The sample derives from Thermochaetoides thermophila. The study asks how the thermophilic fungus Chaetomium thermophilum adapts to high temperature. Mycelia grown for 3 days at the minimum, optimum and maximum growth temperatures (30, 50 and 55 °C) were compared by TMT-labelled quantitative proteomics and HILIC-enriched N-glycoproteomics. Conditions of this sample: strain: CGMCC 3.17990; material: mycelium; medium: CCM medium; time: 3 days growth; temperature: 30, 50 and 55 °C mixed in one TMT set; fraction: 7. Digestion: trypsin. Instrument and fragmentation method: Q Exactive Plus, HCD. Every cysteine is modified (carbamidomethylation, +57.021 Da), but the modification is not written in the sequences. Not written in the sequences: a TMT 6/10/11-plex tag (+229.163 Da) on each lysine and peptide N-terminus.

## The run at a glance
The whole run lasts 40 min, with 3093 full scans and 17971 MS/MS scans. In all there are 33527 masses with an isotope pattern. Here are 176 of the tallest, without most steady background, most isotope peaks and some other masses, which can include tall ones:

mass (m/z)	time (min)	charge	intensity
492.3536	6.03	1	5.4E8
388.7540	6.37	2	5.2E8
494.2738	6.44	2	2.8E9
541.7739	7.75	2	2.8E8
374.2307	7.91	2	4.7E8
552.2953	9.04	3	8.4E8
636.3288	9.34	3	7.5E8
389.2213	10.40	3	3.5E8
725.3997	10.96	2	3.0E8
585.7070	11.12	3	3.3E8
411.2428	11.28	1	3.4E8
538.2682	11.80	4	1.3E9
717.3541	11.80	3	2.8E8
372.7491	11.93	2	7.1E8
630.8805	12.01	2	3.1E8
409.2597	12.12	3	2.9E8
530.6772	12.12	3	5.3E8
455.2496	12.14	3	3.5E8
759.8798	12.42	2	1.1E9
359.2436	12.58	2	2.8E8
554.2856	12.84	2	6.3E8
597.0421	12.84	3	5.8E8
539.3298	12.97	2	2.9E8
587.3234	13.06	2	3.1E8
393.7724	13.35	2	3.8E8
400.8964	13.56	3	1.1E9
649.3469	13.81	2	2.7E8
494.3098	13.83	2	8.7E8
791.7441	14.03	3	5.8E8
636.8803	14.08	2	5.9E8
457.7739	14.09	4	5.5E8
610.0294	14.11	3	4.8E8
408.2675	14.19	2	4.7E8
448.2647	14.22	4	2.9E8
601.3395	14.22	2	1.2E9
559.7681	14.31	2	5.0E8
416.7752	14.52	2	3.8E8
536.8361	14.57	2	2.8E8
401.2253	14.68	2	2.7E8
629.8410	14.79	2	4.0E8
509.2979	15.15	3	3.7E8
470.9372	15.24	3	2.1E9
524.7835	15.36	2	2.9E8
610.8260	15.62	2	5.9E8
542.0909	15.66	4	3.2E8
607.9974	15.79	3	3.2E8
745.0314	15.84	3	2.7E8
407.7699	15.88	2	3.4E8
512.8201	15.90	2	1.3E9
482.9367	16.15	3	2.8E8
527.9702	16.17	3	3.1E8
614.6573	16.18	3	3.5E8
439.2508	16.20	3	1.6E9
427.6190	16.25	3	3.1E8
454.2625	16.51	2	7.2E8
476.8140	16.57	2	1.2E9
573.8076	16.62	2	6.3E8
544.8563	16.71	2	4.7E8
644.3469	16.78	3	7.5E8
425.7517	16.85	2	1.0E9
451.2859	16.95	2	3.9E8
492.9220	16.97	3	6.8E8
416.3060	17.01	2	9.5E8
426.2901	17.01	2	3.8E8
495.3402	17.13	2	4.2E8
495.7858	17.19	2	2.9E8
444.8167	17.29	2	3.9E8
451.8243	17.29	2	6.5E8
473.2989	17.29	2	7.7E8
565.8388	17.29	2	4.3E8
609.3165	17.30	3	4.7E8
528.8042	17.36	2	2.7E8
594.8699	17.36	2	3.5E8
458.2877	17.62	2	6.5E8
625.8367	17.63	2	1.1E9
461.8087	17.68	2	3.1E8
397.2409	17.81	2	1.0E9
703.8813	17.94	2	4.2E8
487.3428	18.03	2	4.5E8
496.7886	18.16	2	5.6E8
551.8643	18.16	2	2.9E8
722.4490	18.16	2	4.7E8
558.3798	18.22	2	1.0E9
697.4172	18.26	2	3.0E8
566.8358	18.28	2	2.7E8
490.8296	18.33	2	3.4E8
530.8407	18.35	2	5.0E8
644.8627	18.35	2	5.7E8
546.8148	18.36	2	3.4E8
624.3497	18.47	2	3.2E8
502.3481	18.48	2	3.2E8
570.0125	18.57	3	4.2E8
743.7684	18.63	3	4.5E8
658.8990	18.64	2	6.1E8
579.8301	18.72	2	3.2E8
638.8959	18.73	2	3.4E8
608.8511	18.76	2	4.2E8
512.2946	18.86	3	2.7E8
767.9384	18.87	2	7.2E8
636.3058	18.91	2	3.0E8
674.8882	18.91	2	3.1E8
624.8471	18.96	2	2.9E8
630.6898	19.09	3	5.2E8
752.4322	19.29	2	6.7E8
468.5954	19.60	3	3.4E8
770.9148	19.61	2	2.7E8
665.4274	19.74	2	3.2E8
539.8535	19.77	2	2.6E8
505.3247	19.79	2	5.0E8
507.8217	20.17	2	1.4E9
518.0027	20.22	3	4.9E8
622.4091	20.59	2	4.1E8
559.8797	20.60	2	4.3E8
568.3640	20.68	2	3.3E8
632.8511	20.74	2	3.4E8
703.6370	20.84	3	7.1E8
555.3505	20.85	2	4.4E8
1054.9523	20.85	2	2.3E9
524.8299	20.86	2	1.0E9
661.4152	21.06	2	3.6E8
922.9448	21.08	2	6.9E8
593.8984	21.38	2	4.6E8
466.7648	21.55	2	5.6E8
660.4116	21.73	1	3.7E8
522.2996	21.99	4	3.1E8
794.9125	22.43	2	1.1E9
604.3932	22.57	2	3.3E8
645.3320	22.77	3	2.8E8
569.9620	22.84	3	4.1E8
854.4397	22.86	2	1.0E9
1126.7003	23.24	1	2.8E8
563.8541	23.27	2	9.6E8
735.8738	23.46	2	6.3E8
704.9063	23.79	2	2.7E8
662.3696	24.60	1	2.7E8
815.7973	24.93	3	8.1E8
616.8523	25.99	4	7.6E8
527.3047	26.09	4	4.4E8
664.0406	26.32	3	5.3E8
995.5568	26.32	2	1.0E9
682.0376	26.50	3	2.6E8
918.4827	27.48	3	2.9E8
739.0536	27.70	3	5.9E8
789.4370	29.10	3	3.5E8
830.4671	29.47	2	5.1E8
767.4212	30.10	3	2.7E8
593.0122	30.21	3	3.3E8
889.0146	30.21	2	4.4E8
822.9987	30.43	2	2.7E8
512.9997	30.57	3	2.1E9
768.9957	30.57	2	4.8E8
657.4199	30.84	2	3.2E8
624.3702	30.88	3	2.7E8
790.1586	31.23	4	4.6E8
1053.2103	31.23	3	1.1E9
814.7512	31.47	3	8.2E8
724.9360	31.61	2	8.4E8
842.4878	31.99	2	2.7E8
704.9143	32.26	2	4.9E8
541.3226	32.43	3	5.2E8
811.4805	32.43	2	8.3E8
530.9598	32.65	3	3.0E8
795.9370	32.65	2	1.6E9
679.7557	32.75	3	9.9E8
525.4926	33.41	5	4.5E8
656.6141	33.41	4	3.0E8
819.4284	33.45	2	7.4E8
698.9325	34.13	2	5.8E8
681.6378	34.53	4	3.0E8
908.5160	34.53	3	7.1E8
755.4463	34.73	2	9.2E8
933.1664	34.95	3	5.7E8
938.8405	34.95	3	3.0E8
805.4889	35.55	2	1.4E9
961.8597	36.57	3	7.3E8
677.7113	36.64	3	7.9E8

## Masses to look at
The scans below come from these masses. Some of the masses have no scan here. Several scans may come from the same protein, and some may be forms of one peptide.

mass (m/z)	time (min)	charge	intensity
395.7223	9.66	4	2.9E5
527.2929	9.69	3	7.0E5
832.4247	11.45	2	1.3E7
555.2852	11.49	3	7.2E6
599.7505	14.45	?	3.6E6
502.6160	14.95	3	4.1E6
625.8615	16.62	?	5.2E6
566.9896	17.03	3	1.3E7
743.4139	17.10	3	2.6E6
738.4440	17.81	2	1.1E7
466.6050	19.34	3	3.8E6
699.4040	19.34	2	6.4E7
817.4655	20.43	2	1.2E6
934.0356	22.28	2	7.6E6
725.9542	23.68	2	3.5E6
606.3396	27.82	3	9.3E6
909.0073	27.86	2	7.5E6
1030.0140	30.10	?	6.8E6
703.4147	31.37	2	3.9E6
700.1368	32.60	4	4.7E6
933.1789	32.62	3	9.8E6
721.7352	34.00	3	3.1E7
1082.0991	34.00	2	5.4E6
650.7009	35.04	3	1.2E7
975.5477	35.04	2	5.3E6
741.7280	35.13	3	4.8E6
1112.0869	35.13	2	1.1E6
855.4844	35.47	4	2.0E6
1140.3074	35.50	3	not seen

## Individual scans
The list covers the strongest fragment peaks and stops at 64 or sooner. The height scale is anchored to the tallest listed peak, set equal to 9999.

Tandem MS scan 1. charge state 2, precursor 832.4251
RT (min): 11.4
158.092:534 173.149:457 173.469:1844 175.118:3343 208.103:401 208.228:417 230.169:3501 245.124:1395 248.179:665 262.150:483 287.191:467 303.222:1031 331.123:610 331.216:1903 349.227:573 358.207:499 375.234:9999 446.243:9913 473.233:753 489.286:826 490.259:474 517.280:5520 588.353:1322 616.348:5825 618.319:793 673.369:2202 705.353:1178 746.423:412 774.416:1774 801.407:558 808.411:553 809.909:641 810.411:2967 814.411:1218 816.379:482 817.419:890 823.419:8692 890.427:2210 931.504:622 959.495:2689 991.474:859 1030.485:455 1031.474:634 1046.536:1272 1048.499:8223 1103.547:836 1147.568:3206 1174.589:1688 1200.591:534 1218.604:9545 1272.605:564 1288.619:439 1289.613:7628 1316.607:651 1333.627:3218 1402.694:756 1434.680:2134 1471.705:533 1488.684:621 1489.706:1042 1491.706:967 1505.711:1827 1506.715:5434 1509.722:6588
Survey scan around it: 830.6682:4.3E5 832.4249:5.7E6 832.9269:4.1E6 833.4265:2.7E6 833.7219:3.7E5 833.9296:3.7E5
Peak labels: y1-NH3 = 158.092, y1 = 175.118, cleaved tag = 230.169, y2-NH3 = 245.124, y2 = 262.150, a1 = 303.222, int SGAD = 331.123, b1 = 331.216, y3-NH3 = 358.207, y3 = 375.234, b2 = 446.243, y4-NH3 = 473.233, a3 = 489.286, y4 = 490.259, b3 = 517.280, a4 = 588.353, b4 = 616.348, y6 = 618.319, b5 = 673.369, y7 = 705.353, a6 = 746.423, b6 = 774.416, y8-NH3 = 816.379, precursor-H2O 2+ = 823.419, y9 = 890.427, a8 = 931.504, b8 = 959.495, y10 = 991.474, y11-H2O = 1030.485, y11-NH3 = 1031.474, b9 = 1046.536, y11 = 1048.499, b10 = 1103.547, y12 = 1147.568, b11 = 1174.589, y13-H2O = 1200.591, y13 = 1218.604, b12 = 1289.613, y14-NH3 = 1316.607, y14 = 1333.627, b13 = 1402.694, b14-H2O = 1471.705
Interpretation: TDAVGTGQSGADLSR (firm, 99%)
Source protein: non-specific serine/threonine protein kinase (CTHT_0051200, G0SDB6, Chaetomium thermophilum)

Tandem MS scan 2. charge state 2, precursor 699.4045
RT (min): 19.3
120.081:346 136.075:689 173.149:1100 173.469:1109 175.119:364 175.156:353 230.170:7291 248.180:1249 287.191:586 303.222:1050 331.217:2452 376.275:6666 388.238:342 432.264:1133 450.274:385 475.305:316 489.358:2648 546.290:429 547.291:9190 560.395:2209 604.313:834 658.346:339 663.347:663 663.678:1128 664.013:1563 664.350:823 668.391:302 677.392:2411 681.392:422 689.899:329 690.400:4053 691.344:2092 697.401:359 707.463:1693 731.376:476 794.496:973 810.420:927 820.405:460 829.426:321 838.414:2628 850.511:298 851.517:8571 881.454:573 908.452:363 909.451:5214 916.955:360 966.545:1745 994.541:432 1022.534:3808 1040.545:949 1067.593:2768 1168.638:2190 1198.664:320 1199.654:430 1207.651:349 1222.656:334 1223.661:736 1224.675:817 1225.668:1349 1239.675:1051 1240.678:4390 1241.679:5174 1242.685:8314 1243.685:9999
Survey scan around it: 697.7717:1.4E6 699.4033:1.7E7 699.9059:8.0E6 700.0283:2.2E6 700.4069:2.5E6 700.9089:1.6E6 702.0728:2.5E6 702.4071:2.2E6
Peak labels: F immonium = 120.081, cleaved tag = 230.170, a1 = 303.222, b1 = 331.217, y1 = 376.275, b2 = 432.264, y2 = 489.358, b3 = 547.291, y3 = 560.395, b4 = 604.313, a5 = 663.347, precursor-H2O 2+ = 690.400, b5 = 691.344, y4 = 707.463, y5 = 794.496, a6 = 810.420, b6-H2O = 820.405, b6 = 838.414, y6 = 851.517, a7 = 881.454, b7 = 909.451, y7 = 966.545, a8 = 994.541, b8 = 1022.534, y8 = 1067.593
Interpretation: TTDGSFAIK (firm, 99%)
Source protein: t-SNARE coiled-coil homology domain-containing protein (CTHT_0062890, G0SE89, Chaetomium thermophilum)

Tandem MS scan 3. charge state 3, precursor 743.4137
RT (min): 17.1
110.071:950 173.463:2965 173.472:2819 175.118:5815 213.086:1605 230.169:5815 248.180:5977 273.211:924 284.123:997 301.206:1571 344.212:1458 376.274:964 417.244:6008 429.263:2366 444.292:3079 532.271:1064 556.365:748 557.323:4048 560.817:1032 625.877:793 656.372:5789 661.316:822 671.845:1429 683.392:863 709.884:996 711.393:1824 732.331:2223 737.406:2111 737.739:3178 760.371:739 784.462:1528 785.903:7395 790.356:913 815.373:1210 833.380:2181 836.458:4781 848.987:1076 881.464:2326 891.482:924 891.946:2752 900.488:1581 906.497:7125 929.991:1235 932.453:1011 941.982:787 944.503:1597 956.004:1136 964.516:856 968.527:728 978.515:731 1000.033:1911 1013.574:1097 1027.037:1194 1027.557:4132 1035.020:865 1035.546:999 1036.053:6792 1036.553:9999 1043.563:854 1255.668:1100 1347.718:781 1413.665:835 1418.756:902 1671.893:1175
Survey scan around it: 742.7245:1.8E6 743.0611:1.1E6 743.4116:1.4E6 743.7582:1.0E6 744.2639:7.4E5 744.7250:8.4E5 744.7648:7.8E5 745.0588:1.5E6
Peak labels: y1 = 175.118, cleaved tag = 230.169, a1 = 273.211, b1 = 301.206, y3 = 417.244, b2 = 429.263, y4 = 532.271, b3 = 557.323, y5 = 661.316, y10 2+ = 709.884, b5 = 711.393, precursor-H2O 3+ = 737.406, precursor-NH3 3+ = 737.739, b11 2+ = 784.462, y6 = 790.356, y13 2+ = 836.458, b12 2+ = 848.987, y14-H2O 2+ = 891.482, y14 2+ = 900.488, b13 2+ = 906.497, y15-NH3 2+ = 956.004, y15 2+ = 964.516, b8 = 968.527, b15 2+ = 1027.557, y9 = 1347.718, y10 = 1418.756, y13 = 1671.893
Interpretation: AQQPGVASIKEEDLER (firm, 99%)
Source protein: Putative nucleosome assembly protein (CTHT_0028090, G0S7G8, Chaetomium thermophilum)

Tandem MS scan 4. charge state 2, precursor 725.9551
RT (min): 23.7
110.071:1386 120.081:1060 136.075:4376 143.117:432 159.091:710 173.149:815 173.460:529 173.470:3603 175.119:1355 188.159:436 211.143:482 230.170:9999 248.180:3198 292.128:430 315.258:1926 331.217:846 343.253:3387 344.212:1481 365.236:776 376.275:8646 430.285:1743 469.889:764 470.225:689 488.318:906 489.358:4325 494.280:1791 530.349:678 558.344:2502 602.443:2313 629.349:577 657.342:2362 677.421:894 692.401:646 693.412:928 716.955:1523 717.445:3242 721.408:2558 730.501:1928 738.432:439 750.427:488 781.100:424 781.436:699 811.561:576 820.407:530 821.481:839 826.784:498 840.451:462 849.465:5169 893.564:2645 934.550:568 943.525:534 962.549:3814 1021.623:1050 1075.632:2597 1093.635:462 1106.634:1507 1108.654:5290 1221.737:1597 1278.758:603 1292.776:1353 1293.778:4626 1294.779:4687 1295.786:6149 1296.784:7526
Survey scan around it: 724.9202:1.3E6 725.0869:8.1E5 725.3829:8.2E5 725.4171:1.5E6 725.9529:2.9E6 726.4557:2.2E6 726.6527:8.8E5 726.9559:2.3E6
Peak labels: Y immonium = 136.075, cleaved tag = 230.170, int QY = 292.128, a1 = 315.258, b1 = 343.253, y1 = 376.275, b2 = 430.285, y2 = 489.358, a3 = 530.349, b3 = 558.344, y3 = 602.443, a4 = 693.412, precursor-H2O 2+ = 716.955, precursor-NH3 2+ = 717.445, b4 = 721.408, y4 = 730.501, b5 = 849.465, y5 = 893.564, a6 = 934.550, b6 = 962.549, y6 = 1021.623, b7 = 1075.632, y7 = 1108.654
Interpretation: LSQYQIIK (firm, 99%)
Source protein: non-specific serine/threonine protein kinase (CTHT_0051200, G0SDB6, Chaetomium thermophilum)

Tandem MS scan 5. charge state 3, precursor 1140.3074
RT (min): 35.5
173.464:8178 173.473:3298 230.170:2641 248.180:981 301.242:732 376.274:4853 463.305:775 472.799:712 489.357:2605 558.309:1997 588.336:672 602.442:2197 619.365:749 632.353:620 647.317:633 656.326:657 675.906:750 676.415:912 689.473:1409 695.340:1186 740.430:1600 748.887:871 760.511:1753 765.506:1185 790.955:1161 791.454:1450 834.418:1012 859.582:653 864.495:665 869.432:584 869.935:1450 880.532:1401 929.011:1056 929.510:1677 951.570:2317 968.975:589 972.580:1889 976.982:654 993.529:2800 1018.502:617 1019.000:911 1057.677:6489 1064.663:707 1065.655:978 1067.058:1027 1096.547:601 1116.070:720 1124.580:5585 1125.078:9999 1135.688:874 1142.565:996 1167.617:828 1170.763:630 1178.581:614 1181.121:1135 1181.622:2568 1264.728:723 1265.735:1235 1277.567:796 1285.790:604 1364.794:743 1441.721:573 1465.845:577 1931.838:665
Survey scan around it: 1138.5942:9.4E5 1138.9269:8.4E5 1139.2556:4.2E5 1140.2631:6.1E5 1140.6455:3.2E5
Peak labels: cleaved tag = 230.170, a1 = 301.242, y1 = 376.274, y2 = 489.357, b3 = 558.309, y3 = 602.442, b8 2+ = 619.365, b9 2+ = 675.906, y4 = 689.473, b10 2+ = 740.430, y5 = 760.511, b11 2+ = 790.955, b11 2+ iso1 = 791.454, y6 = 859.582, b12 2+ = 864.495, b13 2+ = 929.011, b13 2+ iso1 = 929.510, b5 = 972.580, b14 2+ = 993.529, y8 = 1057.677, b15 2+ = 1067.058, b16-NH3 2+ = 1116.070, b16 2+ = 1124.580, b16 2+ iso1 = 1125.078, y9 = 1170.763, b17 2+ = 1181.121, b17 2+ iso1 = 1181.622, y10 = 1285.790
Interpretation: VNN(+0.98)GKPPALETFEEFDIPTVASLLK isolated at M+1 (fair, 80%) / VN(+0.98)NGKPPALETFEEFDIPTVASLLK isolated at M+1 (speculative, 10%)
Source protein: Putative rho-GTPase-activating protein (CTHT_0029220, G0S834, Chaetomium thermophilum)

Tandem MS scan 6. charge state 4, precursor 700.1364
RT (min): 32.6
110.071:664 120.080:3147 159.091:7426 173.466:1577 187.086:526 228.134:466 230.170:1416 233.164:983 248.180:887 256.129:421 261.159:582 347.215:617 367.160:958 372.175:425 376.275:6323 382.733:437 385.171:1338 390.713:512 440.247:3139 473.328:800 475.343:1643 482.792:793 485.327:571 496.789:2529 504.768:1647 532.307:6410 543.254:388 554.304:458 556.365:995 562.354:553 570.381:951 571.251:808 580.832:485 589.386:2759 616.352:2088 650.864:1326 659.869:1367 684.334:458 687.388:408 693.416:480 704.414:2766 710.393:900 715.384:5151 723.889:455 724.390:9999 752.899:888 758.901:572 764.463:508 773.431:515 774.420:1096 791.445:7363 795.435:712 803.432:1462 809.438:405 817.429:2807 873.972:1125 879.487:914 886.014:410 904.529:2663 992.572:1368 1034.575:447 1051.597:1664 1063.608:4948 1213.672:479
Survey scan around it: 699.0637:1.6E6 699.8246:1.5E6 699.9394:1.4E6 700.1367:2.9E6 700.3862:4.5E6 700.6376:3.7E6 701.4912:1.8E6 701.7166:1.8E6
Peak labels: H immonium = 110.071, F immonium = 120.080, W immonium = 159.091, cleaved tag = 230.170, int LF-CO = 233.164, int PAS = 256.129, int LF = 261.159, b5 2+ = 347.215, y1 = 376.275, b6 2+ = 382.733, int PASE = 385.171, b7 2+ = 440.247, y2 = 475.343, b3 = 485.327, b8 2+ = 496.789, b9 2+ = 532.307, b4 = 556.365, int PASEW = 571.251, b10 2+ = 580.832, y3 = 589.386, b11 2+ = 616.352, b12-H2O 2+ = 650.864, b12 2+ = 659.869, int PASEWL = 684.334, y4-NH3 = 687.388, y4 = 704.414, b13-H2O 2+ = 715.384, b13 2+ = 724.390, b6 = 764.463, y5-H2O = 773.431, y5-NH3 = 774.420, y5 = 791.445, b14 2+ = 817.429, b15 2+ = 873.972, b7 = 879.487, y6 = 904.529, b8 = 992.572, y7-NH3 = 1034.575, y7 = 1051.597, b9 = 1063.608
Interpretation: IAAAHADLAPASEWLFLSDNVK (firm, 99%)
Source protein: Enolase-phosphatase E1 (UTR4, G0S509, Chaetomium thermophilum)

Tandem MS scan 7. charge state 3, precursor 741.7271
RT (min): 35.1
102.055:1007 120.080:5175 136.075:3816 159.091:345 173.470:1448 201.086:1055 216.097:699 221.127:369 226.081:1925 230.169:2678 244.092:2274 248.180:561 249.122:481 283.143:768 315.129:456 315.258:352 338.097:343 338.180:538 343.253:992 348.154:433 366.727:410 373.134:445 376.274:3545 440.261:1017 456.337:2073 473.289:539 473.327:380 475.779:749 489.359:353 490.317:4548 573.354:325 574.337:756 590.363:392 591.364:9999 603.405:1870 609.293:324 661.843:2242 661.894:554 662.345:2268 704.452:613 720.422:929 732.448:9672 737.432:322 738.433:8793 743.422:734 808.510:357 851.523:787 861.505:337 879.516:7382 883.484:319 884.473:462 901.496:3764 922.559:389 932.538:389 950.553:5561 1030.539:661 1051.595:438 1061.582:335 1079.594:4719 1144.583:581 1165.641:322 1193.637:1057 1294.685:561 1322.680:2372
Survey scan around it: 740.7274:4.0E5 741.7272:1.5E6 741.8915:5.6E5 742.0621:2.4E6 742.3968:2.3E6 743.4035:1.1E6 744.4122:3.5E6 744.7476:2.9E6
Peak labels: E immonium = 102.055, F immonium = 120.080, Y immonium = 136.075, int AE = 201.086, int TN = 216.097, int FT-CO = 221.127, int EN-H2O = 226.081, cleaved tag = 230.169, int EN = 244.092, int FT = 249.122, int AEN = 315.129, a1 = 315.258, b1 = 343.253, int EFA = 348.154, int ENE = 373.134, y1 = 376.274, b2 = 456.337, y2-NH3 = 473.289, y2 = 490.317, y3-H2O = 573.354, y3-NH3 = 574.337, y3 = 591.364, b3 = 603.405, a4 = 704.452, y4-H2O = 720.422, b4 = 732.448, y4 = 738.433, a5 = 851.523, b5-H2O = 861.505, b5 = 879.516, y5-H2O = 883.484, y5-NH3 = 884.473, y5 = 901.496, a6 = 922.559, b6-H2O = 932.538, b6 = 950.553, y6 = 1030.539, a7 = 1051.595, b7-H2O = 1061.582, b7 = 1079.594, y7 = 1144.583, a8 = 1165.641, b8 = 1193.637, a9 = 1294.685, b9 = 1322.680
Interpretation: LIFEFAENEYFTNK (firm, 99%)
Source protein: Putative nucleosome assembly protein (CTHT_0028090, G0S7G8, Chaetomium thermophilum)

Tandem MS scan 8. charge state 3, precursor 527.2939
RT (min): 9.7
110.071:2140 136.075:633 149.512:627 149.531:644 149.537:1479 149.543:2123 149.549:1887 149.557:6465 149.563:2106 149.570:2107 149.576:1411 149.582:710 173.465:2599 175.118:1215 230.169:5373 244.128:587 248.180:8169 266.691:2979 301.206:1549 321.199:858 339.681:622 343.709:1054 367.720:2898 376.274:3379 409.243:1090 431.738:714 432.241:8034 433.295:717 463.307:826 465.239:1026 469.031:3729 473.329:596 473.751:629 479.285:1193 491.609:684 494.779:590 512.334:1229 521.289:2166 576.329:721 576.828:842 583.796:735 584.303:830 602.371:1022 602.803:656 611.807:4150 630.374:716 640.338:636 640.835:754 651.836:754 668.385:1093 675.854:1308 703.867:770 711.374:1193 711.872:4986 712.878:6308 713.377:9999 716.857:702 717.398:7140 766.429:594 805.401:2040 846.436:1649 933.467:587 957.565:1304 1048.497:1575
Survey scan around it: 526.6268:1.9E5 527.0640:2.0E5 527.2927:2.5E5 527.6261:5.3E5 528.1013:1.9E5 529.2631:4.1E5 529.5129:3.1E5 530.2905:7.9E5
Peak labels: cleaved tag = 230.169, y2 2+ = 266.691, b1 = 301.206, y4 2+ = 367.720, y1 = 376.274, y5 2+ = 432.241, a3 = 473.329, precursor-H2O 3+ = 521.289, y8 2+ = 583.796, y8 2+ iso1 = 584.303, b4 = 602.371, b9 2+ = 602.803, y3-NH3 = 630.374, y9 2+ = 640.338, y9 2+ iso1 = 640.835, b5 = 717.398, b6 = 846.436, b7 = 933.467, b8 = 1048.497
Interpretation: AISTDESN(+0.98)RK (firm, 99%)
Source protein: Putative rho-GTPase-activating protein (CTHT_0029220, G0S834, Chaetomium thermophilum)

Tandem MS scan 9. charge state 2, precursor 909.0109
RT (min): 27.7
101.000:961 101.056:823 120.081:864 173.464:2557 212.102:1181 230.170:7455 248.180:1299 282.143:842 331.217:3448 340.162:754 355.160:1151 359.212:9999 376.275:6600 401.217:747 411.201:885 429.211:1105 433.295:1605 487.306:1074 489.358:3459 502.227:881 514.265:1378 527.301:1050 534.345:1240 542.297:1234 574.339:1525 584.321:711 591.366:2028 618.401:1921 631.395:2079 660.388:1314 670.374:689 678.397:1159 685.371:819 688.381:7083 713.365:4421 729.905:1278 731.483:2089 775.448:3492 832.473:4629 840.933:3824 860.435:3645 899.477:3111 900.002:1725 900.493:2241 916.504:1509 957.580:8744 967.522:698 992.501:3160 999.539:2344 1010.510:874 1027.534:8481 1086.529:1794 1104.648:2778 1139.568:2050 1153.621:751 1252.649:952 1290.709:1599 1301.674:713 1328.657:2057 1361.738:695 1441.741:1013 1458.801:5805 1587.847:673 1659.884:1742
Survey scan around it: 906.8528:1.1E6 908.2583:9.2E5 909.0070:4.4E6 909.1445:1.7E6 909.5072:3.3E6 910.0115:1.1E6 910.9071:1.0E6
Peak labels: F immonium = 120.081, cleaved tag = 230.170, a1 = 331.217, int PAGE = 355.160, b1 = 359.212, y1 = 376.275, y2 = 489.358, int PAGEF = 502.227, b3 = 527.301, b4 = 584.321, y3 = 618.401, a5 = 685.371, b5 = 713.365, y11 2+ = 729.905, y4 = 731.483, b6 = 860.435, precursor-H2O 2+ = 900.002, precursor-NH3 2+ = 900.493, y6 = 957.580, b8 = 1086.529, y7 = 1104.648, y9 = 1290.709, b10 = 1328.657, y10 = 1361.738, b11 = 1441.741, y11 = 1458.801
Interpretation: EPAGEFPELEIK (firm, 99%)
Source protein: Thymidylate synthase (CTHT_0019530, G0S337, Chaetomium thermophilum)

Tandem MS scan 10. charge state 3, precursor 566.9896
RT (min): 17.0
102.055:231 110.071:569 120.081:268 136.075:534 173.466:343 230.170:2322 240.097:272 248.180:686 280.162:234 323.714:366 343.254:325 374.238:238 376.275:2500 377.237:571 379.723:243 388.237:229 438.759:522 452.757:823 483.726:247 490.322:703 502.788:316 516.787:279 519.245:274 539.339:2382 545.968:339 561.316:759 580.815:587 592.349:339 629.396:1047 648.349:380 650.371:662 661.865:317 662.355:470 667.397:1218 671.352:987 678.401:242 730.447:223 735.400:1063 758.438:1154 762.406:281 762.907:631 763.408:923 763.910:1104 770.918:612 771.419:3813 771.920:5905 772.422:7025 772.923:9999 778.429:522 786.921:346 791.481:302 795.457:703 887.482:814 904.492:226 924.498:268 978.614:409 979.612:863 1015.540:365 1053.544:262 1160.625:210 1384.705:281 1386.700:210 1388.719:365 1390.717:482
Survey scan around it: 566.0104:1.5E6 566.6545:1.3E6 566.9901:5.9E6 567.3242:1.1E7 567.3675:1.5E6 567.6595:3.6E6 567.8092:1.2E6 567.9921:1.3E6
Peak labels: E immonium = 102.055, F immonium = 120.081, Y immonium = 136.075, cleaved tag = 230.170, b3 2+ = 323.714, y1 = 376.275, b1 = 377.237, b4-NH3 2+ = 379.723, b4 2+ = 388.237, b5 2+ = 452.757, b2 = 490.322, b6 2+ = 516.787, y2 = 539.339, precursor-NH3 3+ = 561.316, b7 2+ = 580.815, b3-NH3 = 629.396, y3-NH3 = 650.371, y8 2+ = 661.865, y3 = 667.397, b4-NH3 = 758.438, y4-NH3 = 778.429, y4 = 795.457, b5-NH3 = 887.482, y5 = 924.498, b6-NH3 = 1015.540, y6 = 1053.544, b7 = 1160.625
Interpretation: FLREEQQYK (firm, 99%)
Source protein: t-SNARE coiled-coil homology domain-containing protein (CTHT_0062890, G0SE89, Chaetomium thermophilum)

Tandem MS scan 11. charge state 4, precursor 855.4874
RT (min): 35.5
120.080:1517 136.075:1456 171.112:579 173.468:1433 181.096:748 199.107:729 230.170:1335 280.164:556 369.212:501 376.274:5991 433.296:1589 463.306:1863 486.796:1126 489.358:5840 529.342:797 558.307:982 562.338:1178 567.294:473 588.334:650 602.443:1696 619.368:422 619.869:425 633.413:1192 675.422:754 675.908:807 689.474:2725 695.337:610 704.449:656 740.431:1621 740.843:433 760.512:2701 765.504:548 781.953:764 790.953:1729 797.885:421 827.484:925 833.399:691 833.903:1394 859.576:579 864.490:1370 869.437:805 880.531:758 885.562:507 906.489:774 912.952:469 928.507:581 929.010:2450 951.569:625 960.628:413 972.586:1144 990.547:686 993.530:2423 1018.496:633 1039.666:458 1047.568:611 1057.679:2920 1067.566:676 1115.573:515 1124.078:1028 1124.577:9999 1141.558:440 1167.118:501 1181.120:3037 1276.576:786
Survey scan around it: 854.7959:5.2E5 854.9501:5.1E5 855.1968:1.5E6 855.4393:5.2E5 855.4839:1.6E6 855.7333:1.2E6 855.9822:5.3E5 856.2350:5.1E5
Peak labels: F immonium = 120.080, int VA = 171.112, int PT-H2O = 181.096, int PT = 199.107, cleaved tag = 230.170, int PTVA = 369.212, y1 = 376.274, b5 2+ = 486.796, y2 = 489.358, y8 2+ = 529.342, b3 = 558.307, y3 = 602.443, b8 2+ = 619.368, b8 2+ iso1 = 619.869, b9 2+ = 675.908, y4 = 689.474, b10 2+ = 740.431, y5 = 760.512, b11-H2O 2+ = 781.953, b11 2+ = 790.953, y6 = 859.576, b12 2+ = 864.490, b13 2+ = 929.010, y7 = 960.628, b5 = 972.586, b14 2+ = 993.530, y8-H2O = 1039.666, y8 = 1057.679, b16-H2O 2+ = 1115.573, b16 2+ = 1124.577, b17 2+ = 1181.120
Interpretation: VNN(+0.98)GKPPALETFEEFDIPTVASLLK isolated at M+1 (fair, 75%) / VN(+0.98)NGKPPALETFEEFDIPTVASLLK isolated at M+1 (speculative, 10%)
Source protein: Putative rho-GTPase-activating protein (CTHT_0029220, G0S834, Chaetomium thermophilum)

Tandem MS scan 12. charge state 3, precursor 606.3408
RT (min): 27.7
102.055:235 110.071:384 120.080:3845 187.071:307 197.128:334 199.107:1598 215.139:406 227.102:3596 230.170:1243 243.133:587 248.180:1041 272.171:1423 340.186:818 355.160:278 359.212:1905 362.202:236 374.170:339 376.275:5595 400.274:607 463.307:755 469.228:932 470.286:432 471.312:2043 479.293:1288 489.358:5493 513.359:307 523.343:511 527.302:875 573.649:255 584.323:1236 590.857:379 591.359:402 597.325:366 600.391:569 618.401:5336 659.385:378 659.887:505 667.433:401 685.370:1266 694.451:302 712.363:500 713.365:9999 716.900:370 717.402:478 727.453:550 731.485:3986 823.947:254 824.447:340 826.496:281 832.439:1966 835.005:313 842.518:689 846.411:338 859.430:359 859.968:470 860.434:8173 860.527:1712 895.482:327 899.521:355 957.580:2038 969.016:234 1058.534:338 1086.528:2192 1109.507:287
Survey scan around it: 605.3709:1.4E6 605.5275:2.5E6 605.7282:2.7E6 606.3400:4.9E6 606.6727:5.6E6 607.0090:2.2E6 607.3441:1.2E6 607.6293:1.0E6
The same neutral mass as scan 9, in a different charge state and at about the same time. The peaks in common include that scan's b5, b6, b8, y1, y2, y3, y4 and y6.
Peak labels: E immonium = 102.055, F immonium = 120.080, int GE = 187.071, int PE-CO = 199.107, int EL-CO = 215.139, int PE = 227.102, cleaved tag = 230.170, int EL = 243.133, int PEL = 340.186, int PAGE = 355.160, b1 = 359.212, int EFP = 374.170, y1 = 376.275, int PELE = 469.228, y6-H2O 2+ = 470.286, y6 2+ = 479.293, y2 = 489.358, b3 = 527.302, b4 = 584.323, y3-H2O = 600.391, y3 = 618.401, a5 = 685.370, b5 = 713.365, y4 = 731.485, a6 = 832.439, y5-H2O = 842.518, b6 = 860.434, y5 = 860.527, y6 = 957.580, a8 = 1058.534, b8 = 1086.528
Interpretation: EPAGEFPELEIK (firm, 99%)
Source protein: Thymidylate synthase (CTHT_0019530, G0S337, Chaetomium thermophilum)

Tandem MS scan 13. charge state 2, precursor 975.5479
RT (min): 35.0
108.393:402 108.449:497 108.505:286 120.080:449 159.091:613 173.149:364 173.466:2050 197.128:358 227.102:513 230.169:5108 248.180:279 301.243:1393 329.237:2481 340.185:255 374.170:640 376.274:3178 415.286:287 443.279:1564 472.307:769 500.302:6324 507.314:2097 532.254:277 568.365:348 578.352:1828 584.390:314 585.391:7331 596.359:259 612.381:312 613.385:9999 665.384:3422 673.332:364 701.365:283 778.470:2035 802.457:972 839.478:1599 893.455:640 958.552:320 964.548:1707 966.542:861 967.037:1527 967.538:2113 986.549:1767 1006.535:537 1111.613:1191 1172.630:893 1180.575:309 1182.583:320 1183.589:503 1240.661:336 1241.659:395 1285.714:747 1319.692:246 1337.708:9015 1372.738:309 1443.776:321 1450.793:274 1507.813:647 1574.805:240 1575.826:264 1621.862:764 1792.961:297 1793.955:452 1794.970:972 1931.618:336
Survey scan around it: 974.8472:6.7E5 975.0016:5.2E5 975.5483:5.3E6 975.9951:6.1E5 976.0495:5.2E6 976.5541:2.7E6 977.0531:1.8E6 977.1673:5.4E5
Peak labels: F immonium = 120.080, W immonium = 159.091, int PE = 227.102, cleaved tag = 230.169, a1 = 301.243, b1 = 329.237, int IPE = 340.185, int PEF = 374.170, y1 = 376.274, a2 = 415.286, b2 = 443.279, a3 = 472.307, b3 = 500.302, y2 = 507.314, y3 = 578.352, a4 = 585.391, b4-NH3 = 596.359, b4 = 613.385, y4 = 665.384, int PEFWL = 673.332, y5 = 778.470, b6 = 839.478, a7 = 958.552, y6 = 964.548, precursor-H2O 2+ = 966.542, precursor-NH3 2+ = 967.037, precursor-NH3 2+ iso1 = 967.538, b7 = 986.549, y7 = 1111.613, b8 = 1172.630, y8 = 1240.661, y8 iso1 = 1241.659, b9 = 1285.714, y9-H2O = 1319.692, y9 = 1337.708, b10 = 1372.738, b11 = 1443.776, y10 = 1450.793, y11 = 1507.813, b12 = 1574.805, y12 = 1621.862
Interpretation: VNGIPEFWLSAMK (firm, 99%)
Source protein: Putative nucleosome assembly protein (CTHT_0028090, G0S7G8, Chaetomium thermophilum)

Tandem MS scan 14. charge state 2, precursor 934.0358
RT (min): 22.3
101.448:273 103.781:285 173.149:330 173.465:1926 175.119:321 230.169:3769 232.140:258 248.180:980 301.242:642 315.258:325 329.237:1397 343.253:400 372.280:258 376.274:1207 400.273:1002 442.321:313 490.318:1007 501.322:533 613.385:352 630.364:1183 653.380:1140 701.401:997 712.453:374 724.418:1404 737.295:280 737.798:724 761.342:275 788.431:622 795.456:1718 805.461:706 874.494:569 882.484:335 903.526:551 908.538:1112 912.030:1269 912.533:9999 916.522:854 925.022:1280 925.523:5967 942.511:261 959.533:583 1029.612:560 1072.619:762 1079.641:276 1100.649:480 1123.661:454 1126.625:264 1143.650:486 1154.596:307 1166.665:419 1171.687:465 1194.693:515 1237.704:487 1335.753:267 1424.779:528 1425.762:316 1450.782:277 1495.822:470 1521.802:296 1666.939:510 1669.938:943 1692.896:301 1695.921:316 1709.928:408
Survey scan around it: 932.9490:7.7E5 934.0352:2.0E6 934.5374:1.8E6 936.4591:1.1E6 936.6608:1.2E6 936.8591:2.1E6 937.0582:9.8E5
Peak labels: cleaved tag = 230.169, a1 = 315.258, b1 = 343.253, y1 = 376.274, b2 = 442.321, b4 = 613.385, b5 = 712.453, y6 = 882.484, y9 = 1154.596
Interpretation: LVGNVGNTFANSSK isolated at M+1 (tentative, 45%)
Source protein: Putative rho-GTPase-activating protein (CTHT_0029220, G0S834, Chaetomium thermophilum), if the peptide is right

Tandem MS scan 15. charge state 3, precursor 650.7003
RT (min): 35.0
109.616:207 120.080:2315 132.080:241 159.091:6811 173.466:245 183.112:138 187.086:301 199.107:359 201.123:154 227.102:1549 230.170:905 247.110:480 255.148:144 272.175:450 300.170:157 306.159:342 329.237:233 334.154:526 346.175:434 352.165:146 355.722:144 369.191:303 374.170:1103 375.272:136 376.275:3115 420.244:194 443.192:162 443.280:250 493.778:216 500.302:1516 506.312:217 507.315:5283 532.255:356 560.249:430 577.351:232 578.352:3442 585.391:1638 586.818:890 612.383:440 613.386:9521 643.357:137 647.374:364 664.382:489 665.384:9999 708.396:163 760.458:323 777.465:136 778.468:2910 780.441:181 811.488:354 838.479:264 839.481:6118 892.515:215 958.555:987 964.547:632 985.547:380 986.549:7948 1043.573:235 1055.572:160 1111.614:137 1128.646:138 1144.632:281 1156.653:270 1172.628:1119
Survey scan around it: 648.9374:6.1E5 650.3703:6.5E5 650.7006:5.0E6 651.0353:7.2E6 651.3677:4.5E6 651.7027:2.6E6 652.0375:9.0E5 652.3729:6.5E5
The same neutral mass as scan 13, at another charge and at about the same time. Recurring here: scan 13's b8, y1, y2, y3, y4, y5, y6 and y7.
Peak labels: F immonium = 120.080, W immonium = 159.091, int LS-H2O = 183.112, int PE-CO = 199.107, int LS = 201.123, int PE = 227.102, cleaved tag = 230.170, int WL-CO = 272.175, int WL = 300.170, int FW-CO = 306.159, b1 = 329.237, int FW = 334.154, int PEF = 374.170, y1 = 376.275, b2 = 443.280, b3 = 500.302, y2 = 507.315, int PEFW = 560.249, y3 = 578.352, a4 = 585.391, b4 = 613.386, y4-H2O = 647.374, y4 = 665.384, y5-H2O = 760.458, y5 = 778.468, a6 = 811.488, b6 = 839.481, a7 = 958.555, y6 = 964.547, b7 = 986.549, y7 = 1111.614, a8 = 1144.632, b8 = 1172.628
Interpretation: VNGIPEFWLSAMK (firm, 99%)
Source protein: Putative nucleosome assembly protein (CTHT_0028090, G0S7G8, Chaetomium thermophilum)

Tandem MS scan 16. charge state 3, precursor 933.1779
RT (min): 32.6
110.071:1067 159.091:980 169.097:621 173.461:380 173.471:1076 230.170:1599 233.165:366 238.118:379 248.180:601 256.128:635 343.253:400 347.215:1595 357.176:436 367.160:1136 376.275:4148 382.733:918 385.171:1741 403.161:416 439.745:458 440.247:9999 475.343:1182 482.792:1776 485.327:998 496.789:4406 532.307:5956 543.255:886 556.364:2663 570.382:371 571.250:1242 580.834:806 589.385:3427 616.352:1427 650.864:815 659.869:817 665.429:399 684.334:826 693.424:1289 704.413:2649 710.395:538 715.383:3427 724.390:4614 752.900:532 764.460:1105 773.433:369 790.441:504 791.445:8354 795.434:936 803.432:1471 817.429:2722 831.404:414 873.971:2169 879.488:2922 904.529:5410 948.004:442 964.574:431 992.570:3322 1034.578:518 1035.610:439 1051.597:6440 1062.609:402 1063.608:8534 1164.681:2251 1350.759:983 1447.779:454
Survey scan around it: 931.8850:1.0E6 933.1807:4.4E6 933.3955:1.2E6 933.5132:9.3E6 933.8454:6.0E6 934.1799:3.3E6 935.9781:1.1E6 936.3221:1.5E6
Same neutral mass as scan 6, at another charge and at about the same time. Shared peaks include that scan's b15 2+, y1, y2, y3, y4, y5, y6 and y7.
Peak labels: H immonium = 110.071, W immonium = 159.091, int AP = 169.097, cleaved tag = 230.170, int PAS-H2O = 238.118, int PAS = 256.128, b1 = 343.253, b5 2+ = 347.215, y1 = 376.275, b6 2+ = 382.733, int PASE = 385.171, int SEW = 403.161, b7 2+ = 440.247, y2 = 475.343, b3 = 485.327, b8 2+ = 496.789, b9 2+ = 532.307, b4 = 556.364, int PASEW = 571.250, b10 2+ = 580.834, y3 = 589.385, b11 2+ = 616.352, b12-H2O 2+ = 650.864, b12 2+ = 659.869, a5 = 665.429, int PASEWL = 684.334, b5 = 693.424, y4 = 704.413, b13-H2O 2+ = 715.383, b13 2+ = 724.390, b6 = 764.460, y5-H2O = 773.433, y5 = 791.445, b14 2+ = 817.429, b15 2+ = 873.971, b7 = 879.488, y6 = 904.529, a8 = 964.574, b8 = 992.570, y7-NH3 = 1034.578, a9 = 1035.610, y7 = 1051.597, b9 = 1063.608, y8 = 1164.681, y9 = 1350.759, b13 = 1447.779
Interpretation: IAAAHADLAPASEWLFLSDNVK (firm, 99%)
Source protein: Enolase-phosphatase E1 (UTR4, G0S509, Chaetomium thermophilum)

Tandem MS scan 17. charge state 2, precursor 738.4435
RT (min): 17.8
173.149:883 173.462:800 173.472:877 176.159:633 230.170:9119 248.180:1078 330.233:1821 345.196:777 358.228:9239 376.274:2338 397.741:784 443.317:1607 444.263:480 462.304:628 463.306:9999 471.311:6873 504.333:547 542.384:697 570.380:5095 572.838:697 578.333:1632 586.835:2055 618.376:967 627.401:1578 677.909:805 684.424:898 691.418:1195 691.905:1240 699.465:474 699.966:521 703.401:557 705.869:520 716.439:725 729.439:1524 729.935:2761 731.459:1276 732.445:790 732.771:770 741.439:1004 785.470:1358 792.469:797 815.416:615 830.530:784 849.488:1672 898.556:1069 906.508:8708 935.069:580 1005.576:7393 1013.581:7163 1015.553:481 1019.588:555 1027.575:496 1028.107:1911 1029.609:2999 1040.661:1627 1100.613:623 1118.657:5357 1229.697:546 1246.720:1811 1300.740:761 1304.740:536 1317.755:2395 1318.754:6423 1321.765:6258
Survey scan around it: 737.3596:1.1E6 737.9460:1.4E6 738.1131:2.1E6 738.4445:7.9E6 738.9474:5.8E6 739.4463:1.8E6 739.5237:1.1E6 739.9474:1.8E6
Peak labels: cleaved tag = 230.170, a1 = 330.233, b1 = 358.228, y1 = 376.274, a2 = 443.317, y2 = 463.306, b2 = 471.311, a3 = 542.384, b3 = 570.380, y3 = 578.333, b4 = 627.401, b5 = 684.424, y4 = 691.418, precursor-H2O 2+ = 729.439, precursor-NH3 2+ = 729.935, b6 = 785.470, y5 = 792.469, y6 = 849.488, b7 = 898.556, y7 = 906.508, y8 = 1005.576, b8 = 1013.581, b9 = 1100.613, y9 = 1118.657
Interpretation: QIVGGTLDSK (firm, 99%)
Source protein: 1-(5-phosphoribosyl)-5-[(5-phosphoribosylamino)methylideneamino] imidazole-4-carboxamide isomerase (CTHT_0024590, G0S5F2, Chaetomium thermophilum)

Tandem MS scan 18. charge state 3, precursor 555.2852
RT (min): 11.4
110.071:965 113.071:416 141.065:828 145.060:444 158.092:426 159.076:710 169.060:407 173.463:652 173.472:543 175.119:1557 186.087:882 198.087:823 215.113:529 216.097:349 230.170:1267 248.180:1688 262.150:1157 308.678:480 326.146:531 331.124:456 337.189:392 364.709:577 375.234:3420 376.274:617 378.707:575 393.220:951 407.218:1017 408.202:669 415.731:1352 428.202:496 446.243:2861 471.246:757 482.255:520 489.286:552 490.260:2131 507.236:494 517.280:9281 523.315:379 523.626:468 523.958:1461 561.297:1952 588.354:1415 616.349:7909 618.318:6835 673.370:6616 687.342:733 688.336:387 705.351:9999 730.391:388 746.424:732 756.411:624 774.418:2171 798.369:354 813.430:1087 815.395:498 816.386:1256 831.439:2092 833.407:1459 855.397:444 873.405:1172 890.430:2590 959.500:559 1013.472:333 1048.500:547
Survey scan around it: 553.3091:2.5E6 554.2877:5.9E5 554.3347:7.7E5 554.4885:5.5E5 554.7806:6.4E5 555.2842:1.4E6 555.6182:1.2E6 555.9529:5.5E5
The same neutral mass as scan 1, in a different charge state and at about the same time. Recurring here: that scan's y1, y2, y3, y4, y6, y7, y9 and y11.
Peak labels: int GT-H2O = 141.065, int SG = 145.060, y1-NH3 = 158.092, int GT = 159.076, y1 = 175.119, int GQ = 186.087, int QS-H2O = 198.087, int QS = 216.097, cleaved tag = 230.170, y2 = 262.150, int SGAD = 331.124, y3 = 375.234, y8-H2O 2+ = 408.202, b2 = 446.243, a3 = 489.286, y4 = 490.260, b3 = 517.280, y5 = 561.297, a4 = 588.354, b4 = 616.349, y6 = 618.318, b5 = 673.370, y7-H2O = 687.342, y7 = 705.351, a6 = 746.424, b6-H2O = 756.411, b6 = 774.418, b7-H2O = 813.430, y8-H2O = 815.395, y8-NH3 = 816.386, b7 = 831.439, y8 = 833.407, y9-NH3 = 873.405, y9 = 890.430, b8 = 959.500, y11 = 1048.500
Interpretation: TDAVGTGQSGADLSR (firm, 99%)
Source protein: non-specific serine/threonine protein kinase (CTHT_0051200, G0SDB6, Chaetomium thermophilum)

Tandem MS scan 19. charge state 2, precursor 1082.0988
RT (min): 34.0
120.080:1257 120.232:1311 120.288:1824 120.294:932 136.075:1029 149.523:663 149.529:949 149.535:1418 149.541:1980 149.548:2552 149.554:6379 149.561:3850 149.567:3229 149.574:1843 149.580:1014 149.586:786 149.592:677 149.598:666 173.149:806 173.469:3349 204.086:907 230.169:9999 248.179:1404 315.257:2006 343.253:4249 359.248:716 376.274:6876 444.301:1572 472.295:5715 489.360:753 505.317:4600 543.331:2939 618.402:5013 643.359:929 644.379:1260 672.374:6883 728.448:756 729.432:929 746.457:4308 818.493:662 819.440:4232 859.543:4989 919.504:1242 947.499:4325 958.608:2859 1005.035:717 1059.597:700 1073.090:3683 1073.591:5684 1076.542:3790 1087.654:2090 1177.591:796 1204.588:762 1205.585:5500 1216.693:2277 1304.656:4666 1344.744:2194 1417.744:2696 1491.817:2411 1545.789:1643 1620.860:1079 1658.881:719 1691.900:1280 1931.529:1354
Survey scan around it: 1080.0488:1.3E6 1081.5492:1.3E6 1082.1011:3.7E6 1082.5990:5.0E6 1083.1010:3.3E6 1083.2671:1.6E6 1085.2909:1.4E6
Peak labels: F immonium = 120.080, cleaved tag = 230.169, a1 = 315.257, b1 = 343.253, y1-NH3 = 359.248, y1 = 376.274, a2 = 444.301, b2 = 472.295, y2 = 505.317, b3 = 543.331, y3 = 618.402, a4 = 644.379, b4 = 672.374, y4-H2O = 728.448, y4-NH3 = 729.432, y4 = 746.457, b5 = 819.440, y5 = 859.543, a6 = 919.504, b6 = 947.499, y6 = 958.608, precursor-H2O 2+ = 1073.090, precursor-NH3 2+ = 1073.591, b7 = 1076.542, y7 = 1087.654, a8 = 1177.591, b8 = 1205.585, y8 = 1216.693, b9 = 1304.656, y9 = 1344.744, b10 = 1417.744, y10 = 1491.817, b11 = 1545.789, y11 = 1620.860, b12 = 1658.881, y12 = 1691.900
Interpretation: LEAEFQEEVLQLEK (firm, 99%)
Source protein: Putative nucleosome assembly protein (CTHT_0028090, G0S7G8, Chaetomium thermophilum)

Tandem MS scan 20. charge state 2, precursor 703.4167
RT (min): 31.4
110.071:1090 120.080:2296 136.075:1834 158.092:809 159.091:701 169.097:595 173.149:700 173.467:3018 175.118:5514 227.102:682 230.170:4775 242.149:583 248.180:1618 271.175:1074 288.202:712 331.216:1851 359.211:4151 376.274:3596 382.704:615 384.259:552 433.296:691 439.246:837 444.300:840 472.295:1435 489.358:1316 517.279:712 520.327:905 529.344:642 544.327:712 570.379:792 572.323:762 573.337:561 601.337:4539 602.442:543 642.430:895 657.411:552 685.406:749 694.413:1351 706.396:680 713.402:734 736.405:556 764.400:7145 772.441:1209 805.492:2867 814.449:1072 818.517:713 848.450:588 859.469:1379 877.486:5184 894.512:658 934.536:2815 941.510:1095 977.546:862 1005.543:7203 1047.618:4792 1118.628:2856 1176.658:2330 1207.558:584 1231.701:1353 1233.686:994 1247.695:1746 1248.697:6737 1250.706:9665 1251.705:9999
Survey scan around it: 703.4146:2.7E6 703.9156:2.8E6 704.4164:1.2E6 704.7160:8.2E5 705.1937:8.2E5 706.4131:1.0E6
Peak labels: Y immonium = 136.075, y1-NH3 = 158.092, y1 = 175.118, cleaved tag = 230.170, int LQ = 242.149, y2-NH3 = 271.175, y2 = 288.202, a1 = 331.216, b1 = 359.211, y3-NH3 = 384.259, a2 = 444.300, b2 = 472.295, y4 = 529.344, a3 = 573.337, b3 = 601.337, y5 = 642.430, precursor-H2O 2+ = 694.413, a4 = 736.405, b4 = 764.400, y6 = 805.492, b5-H2O = 859.469, b5 = 877.486, y7 = 934.536, a6 = 977.546, b6 = 1005.543, y8 = 1047.618, b7 = 1118.628, b8 = 1231.701
Interpretation: EIEYLQLLR (firm, 99%)
Source protein: non-specific serine/threonine protein kinase (CTHT_0051200, G0SDB6, Chaetomium thermophilum)
Probably mixed in: TVNIDSPGQFSELLK, charge 3, m/z 702.73; its peaks: y1 = 376.274, y2 = 489.358, b3 = 544.327, y3 = 602.442, b4 = 657.411, b5 = 772.441, y5 = 818.517

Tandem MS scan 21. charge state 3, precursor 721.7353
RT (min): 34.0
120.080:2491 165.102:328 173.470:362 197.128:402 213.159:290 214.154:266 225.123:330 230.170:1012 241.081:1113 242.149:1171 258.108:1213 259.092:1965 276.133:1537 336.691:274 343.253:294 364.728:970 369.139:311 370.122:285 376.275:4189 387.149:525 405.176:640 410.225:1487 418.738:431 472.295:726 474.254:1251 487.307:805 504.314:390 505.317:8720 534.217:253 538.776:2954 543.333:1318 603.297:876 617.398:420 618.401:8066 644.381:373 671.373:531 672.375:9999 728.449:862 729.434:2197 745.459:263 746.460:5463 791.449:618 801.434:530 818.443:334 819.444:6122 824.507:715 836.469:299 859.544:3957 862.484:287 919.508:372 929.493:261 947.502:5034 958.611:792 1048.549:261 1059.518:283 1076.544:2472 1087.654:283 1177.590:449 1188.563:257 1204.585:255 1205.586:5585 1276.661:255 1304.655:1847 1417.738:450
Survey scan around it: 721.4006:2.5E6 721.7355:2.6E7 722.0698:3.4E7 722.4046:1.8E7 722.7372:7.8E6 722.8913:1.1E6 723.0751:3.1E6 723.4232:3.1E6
The same neutral mass as scan 19, at another charge and at about the same time. The peaks in common include scan 19's b10, y1, y2, y3, y4, y5, y6 and y7.
Peak labels: F immonium = 120.080, int VL = 213.159, int LQ-CO = 214.154, cleaved tag = 230.170, int EE-H2O = 241.081, int LQ = 242.149, int QE = 258.108, int EE = 259.092, int FQ = 276.133, b1 = 343.253, y4-H2O 2+ = 364.728, int QEE-H2O = 369.139, y1 = 376.275, int QEE = 387.149, int EFQ = 405.176, b2 = 472.295, y2-H2O = 487.307, y2 = 505.317, int EFQE = 534.217, b3 = 543.333, y3 = 618.401, a4 = 644.381, b4 = 672.375, y4-H2O = 728.449, y4-NH3 = 729.434, y4 = 746.460, a5 = 791.449, b5-H2O = 801.434, b5 = 819.444, y5 = 859.544, a6 = 919.508, b6-H2O = 929.493, b6 = 947.502, y6 = 958.611, a7 = 1048.549, b7-NH3 = 1059.518, b7 = 1076.544, y7 = 1087.654, a8 = 1177.590, b8-NH3 = 1188.563, b8 = 1205.586, a9 = 1276.661, b9 = 1304.655, b10 = 1417.738
Interpretation: LEAEFQEEVLQLEK (firm, 99%)
Source protein: Putative nucleosome assembly protein (CTHT_0028090, G0S7G8, Chaetomium thermophilum)

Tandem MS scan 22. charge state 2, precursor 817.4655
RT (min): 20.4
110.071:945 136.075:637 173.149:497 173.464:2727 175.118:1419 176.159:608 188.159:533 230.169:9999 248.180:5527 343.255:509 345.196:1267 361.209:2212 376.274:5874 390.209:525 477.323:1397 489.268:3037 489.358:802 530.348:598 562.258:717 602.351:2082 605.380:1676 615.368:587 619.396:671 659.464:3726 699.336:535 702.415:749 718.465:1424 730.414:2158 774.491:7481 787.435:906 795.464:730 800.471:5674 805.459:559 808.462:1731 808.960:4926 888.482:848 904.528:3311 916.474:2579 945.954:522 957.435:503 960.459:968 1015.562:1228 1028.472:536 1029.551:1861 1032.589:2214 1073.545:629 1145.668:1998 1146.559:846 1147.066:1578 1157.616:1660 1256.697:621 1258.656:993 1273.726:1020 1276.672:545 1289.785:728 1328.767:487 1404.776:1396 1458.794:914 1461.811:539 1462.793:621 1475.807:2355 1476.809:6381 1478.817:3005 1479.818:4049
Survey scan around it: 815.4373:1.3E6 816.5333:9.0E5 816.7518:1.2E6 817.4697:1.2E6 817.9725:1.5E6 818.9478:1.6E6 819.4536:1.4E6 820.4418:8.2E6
Peak labels: cleaved tag = 230.169, b1 = 361.209, y1 = 376.274, y2 = 477.323, b2 = 489.268, b3 = 602.351, y3 = 605.380, a4 = 702.415, y4 = 718.465, b4 = 730.414, b5 = 787.435, precursor-H2O 2+ = 808.462, precursor-NH3 2+ = 808.960, a6 = 888.482, y6 = 904.528, b6 = 916.474, y7-NH3 = 1015.562, b7 = 1029.551, y7 = 1032.589, y8 = 1145.668, b8 = 1157.616, y9-NH3 = 1256.697, b9 = 1258.656, y9 = 1273.726
Interpretation: MQLQGELQTK (firm, 99%)
Source protein: Putative mitochondrial oxaloacetate protein (CTHT_0071090, G0SFJ8, Chaetomium thermophilum)

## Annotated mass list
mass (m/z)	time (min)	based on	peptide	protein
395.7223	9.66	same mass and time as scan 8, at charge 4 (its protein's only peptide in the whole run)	AISTDESN(+0.98)RK	Putative rho-GTPase-activating protein (G0S834) (rests on one peptide)
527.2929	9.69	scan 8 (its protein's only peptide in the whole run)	AISTDESN(+0.98)RK	Putative rho-GTPase-activating protein (G0S834) (rests on one peptide)
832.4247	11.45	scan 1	TDAVGTGQSGADLSR	non-specific serine/threonine protein kinase (G0SDB6)
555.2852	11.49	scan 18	TDAVGTGQSGADLSR	non-specific serine/threonine protein kinase (G0SDB6)
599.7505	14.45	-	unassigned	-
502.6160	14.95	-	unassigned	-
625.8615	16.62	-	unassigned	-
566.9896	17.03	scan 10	FLREEQQYK	t-SNARE coiled-coil homology domain-containing protein (G0SE89)
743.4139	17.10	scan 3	AQQPGVASIKEEDLER	Putative nucleosome assembly protein (G0S7G8)
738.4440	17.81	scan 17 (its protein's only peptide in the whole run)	QIVGGTLDSK	1-(5-phosphoribosyl)-5-[(5-phosphoribosylamino)methylideneamino] imidazole-4-carboxamide isomerase (G0S5F2) (rests on one peptide)
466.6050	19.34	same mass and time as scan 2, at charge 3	TTDGSFAIK	t-SNARE coiled-coil homology domain-containing protein (G0SE89)
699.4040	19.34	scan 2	TTDGSFAIK	t-SNARE coiled-coil homology domain-containing protein (G0SE89)
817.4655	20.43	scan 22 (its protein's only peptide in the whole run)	MQLQGELQTK	Putative mitochondrial oxaloacetate protein (G0SFJ8) (rests on one peptide)
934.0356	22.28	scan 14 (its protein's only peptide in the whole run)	LVGNVGNTFANSSK isolated at M+1 (only a guess)	Putative rho-GTPase-activating protein (G0S834), if the peptide is right (rests on one peptide)
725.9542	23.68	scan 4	LSQYQIIK	non-specific serine/threonine protein kinase (G0SDB6)
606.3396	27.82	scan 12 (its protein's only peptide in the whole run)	EPAGEFPELEIK	Thymidylate synthase (G0S337) (rests on one peptide)
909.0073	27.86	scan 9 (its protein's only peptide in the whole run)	EPAGEFPELEIK	Thymidylate synthase (G0S337) (rests on one peptide)
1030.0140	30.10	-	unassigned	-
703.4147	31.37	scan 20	EIEYLQLLR	non-specific serine/threonine protein kinase (G0SDB6)
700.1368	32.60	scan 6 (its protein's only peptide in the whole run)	IAAAHADLAPASEWLFLSDNVK	UTR4 (rests on one peptide)
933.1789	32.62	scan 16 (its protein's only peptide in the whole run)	IAAAHADLAPASEWLFLSDNVK	UTR4 (rests on one peptide)
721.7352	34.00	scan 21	LEAEFQEEVLQLEK	Putative nucleosome assembly protein (G0S7G8)
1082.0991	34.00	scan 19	LEAEFQEEVLQLEK	Putative nucleosome assembly protein (G0S7G8)
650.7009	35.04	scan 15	VNGIPEFWLSAMK	Putative nucleosome assembly protein (G0S7G8)
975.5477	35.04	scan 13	VNGIPEFWLSAMK	Putative nucleosome assembly protein (G0S7G8)
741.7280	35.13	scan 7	LIFEFAENEYFTNK	Putative nucleosome assembly protein (G0S7G8)
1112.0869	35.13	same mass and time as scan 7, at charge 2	LIFEFAENEYFTNK	Putative nucleosome assembly protein (G0S7G8)
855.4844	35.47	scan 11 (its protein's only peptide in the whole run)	VNN(+0.98)GKPPALETFEEFDIPTVASLLK isolated at M+1 (uncertain)	Putative rho-GTPase-activating protein (G0S834) (rests on one peptide)
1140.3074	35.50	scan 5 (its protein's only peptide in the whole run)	VNN(+0.98)GKPPALETFEEFDIPTVASLLK isolated at M+1 (uncertain)	Putative rho-GTPase-activating protein (G0S834) (rests on one peptide)

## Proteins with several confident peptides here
- Scans 1, 4, 18 and 20: 3 peptides of non-specific serine/threonine protein kinase (CTHT_0051200, G0SDB6, Chaetomium thermophilum). These scans cover residues 305-319, 488-495 and 539-547 of its 1124 residues.
- Scans 2 and 10: 2 peptides of t-SNARE coiled-coil homology domain-containing protein (CTHT_0062890, G0SE89, Chaetomium thermophilum). These scans cover residues 159-167 and 185-193 of its 349 residues.
- Scans 3, 7, 13, 15, 19 and 21: 4 peptides of Putative nucleosome assembly protein (CTHT_0028090, G0S7G8, Chaetomium thermophilum). These scans cover residues 32-47, 103-116, 177-189 and 224-237 of its 408 residues.
- Scans 5, 8 and 11: 2 peptides of Putative rho-GTPase-activating protein (CTHT_0029220, G0S834, Chaetomium thermophilum). These scans cover residues 522-546 and 681-690 of its 899 residues. Scan 14 may belong here too.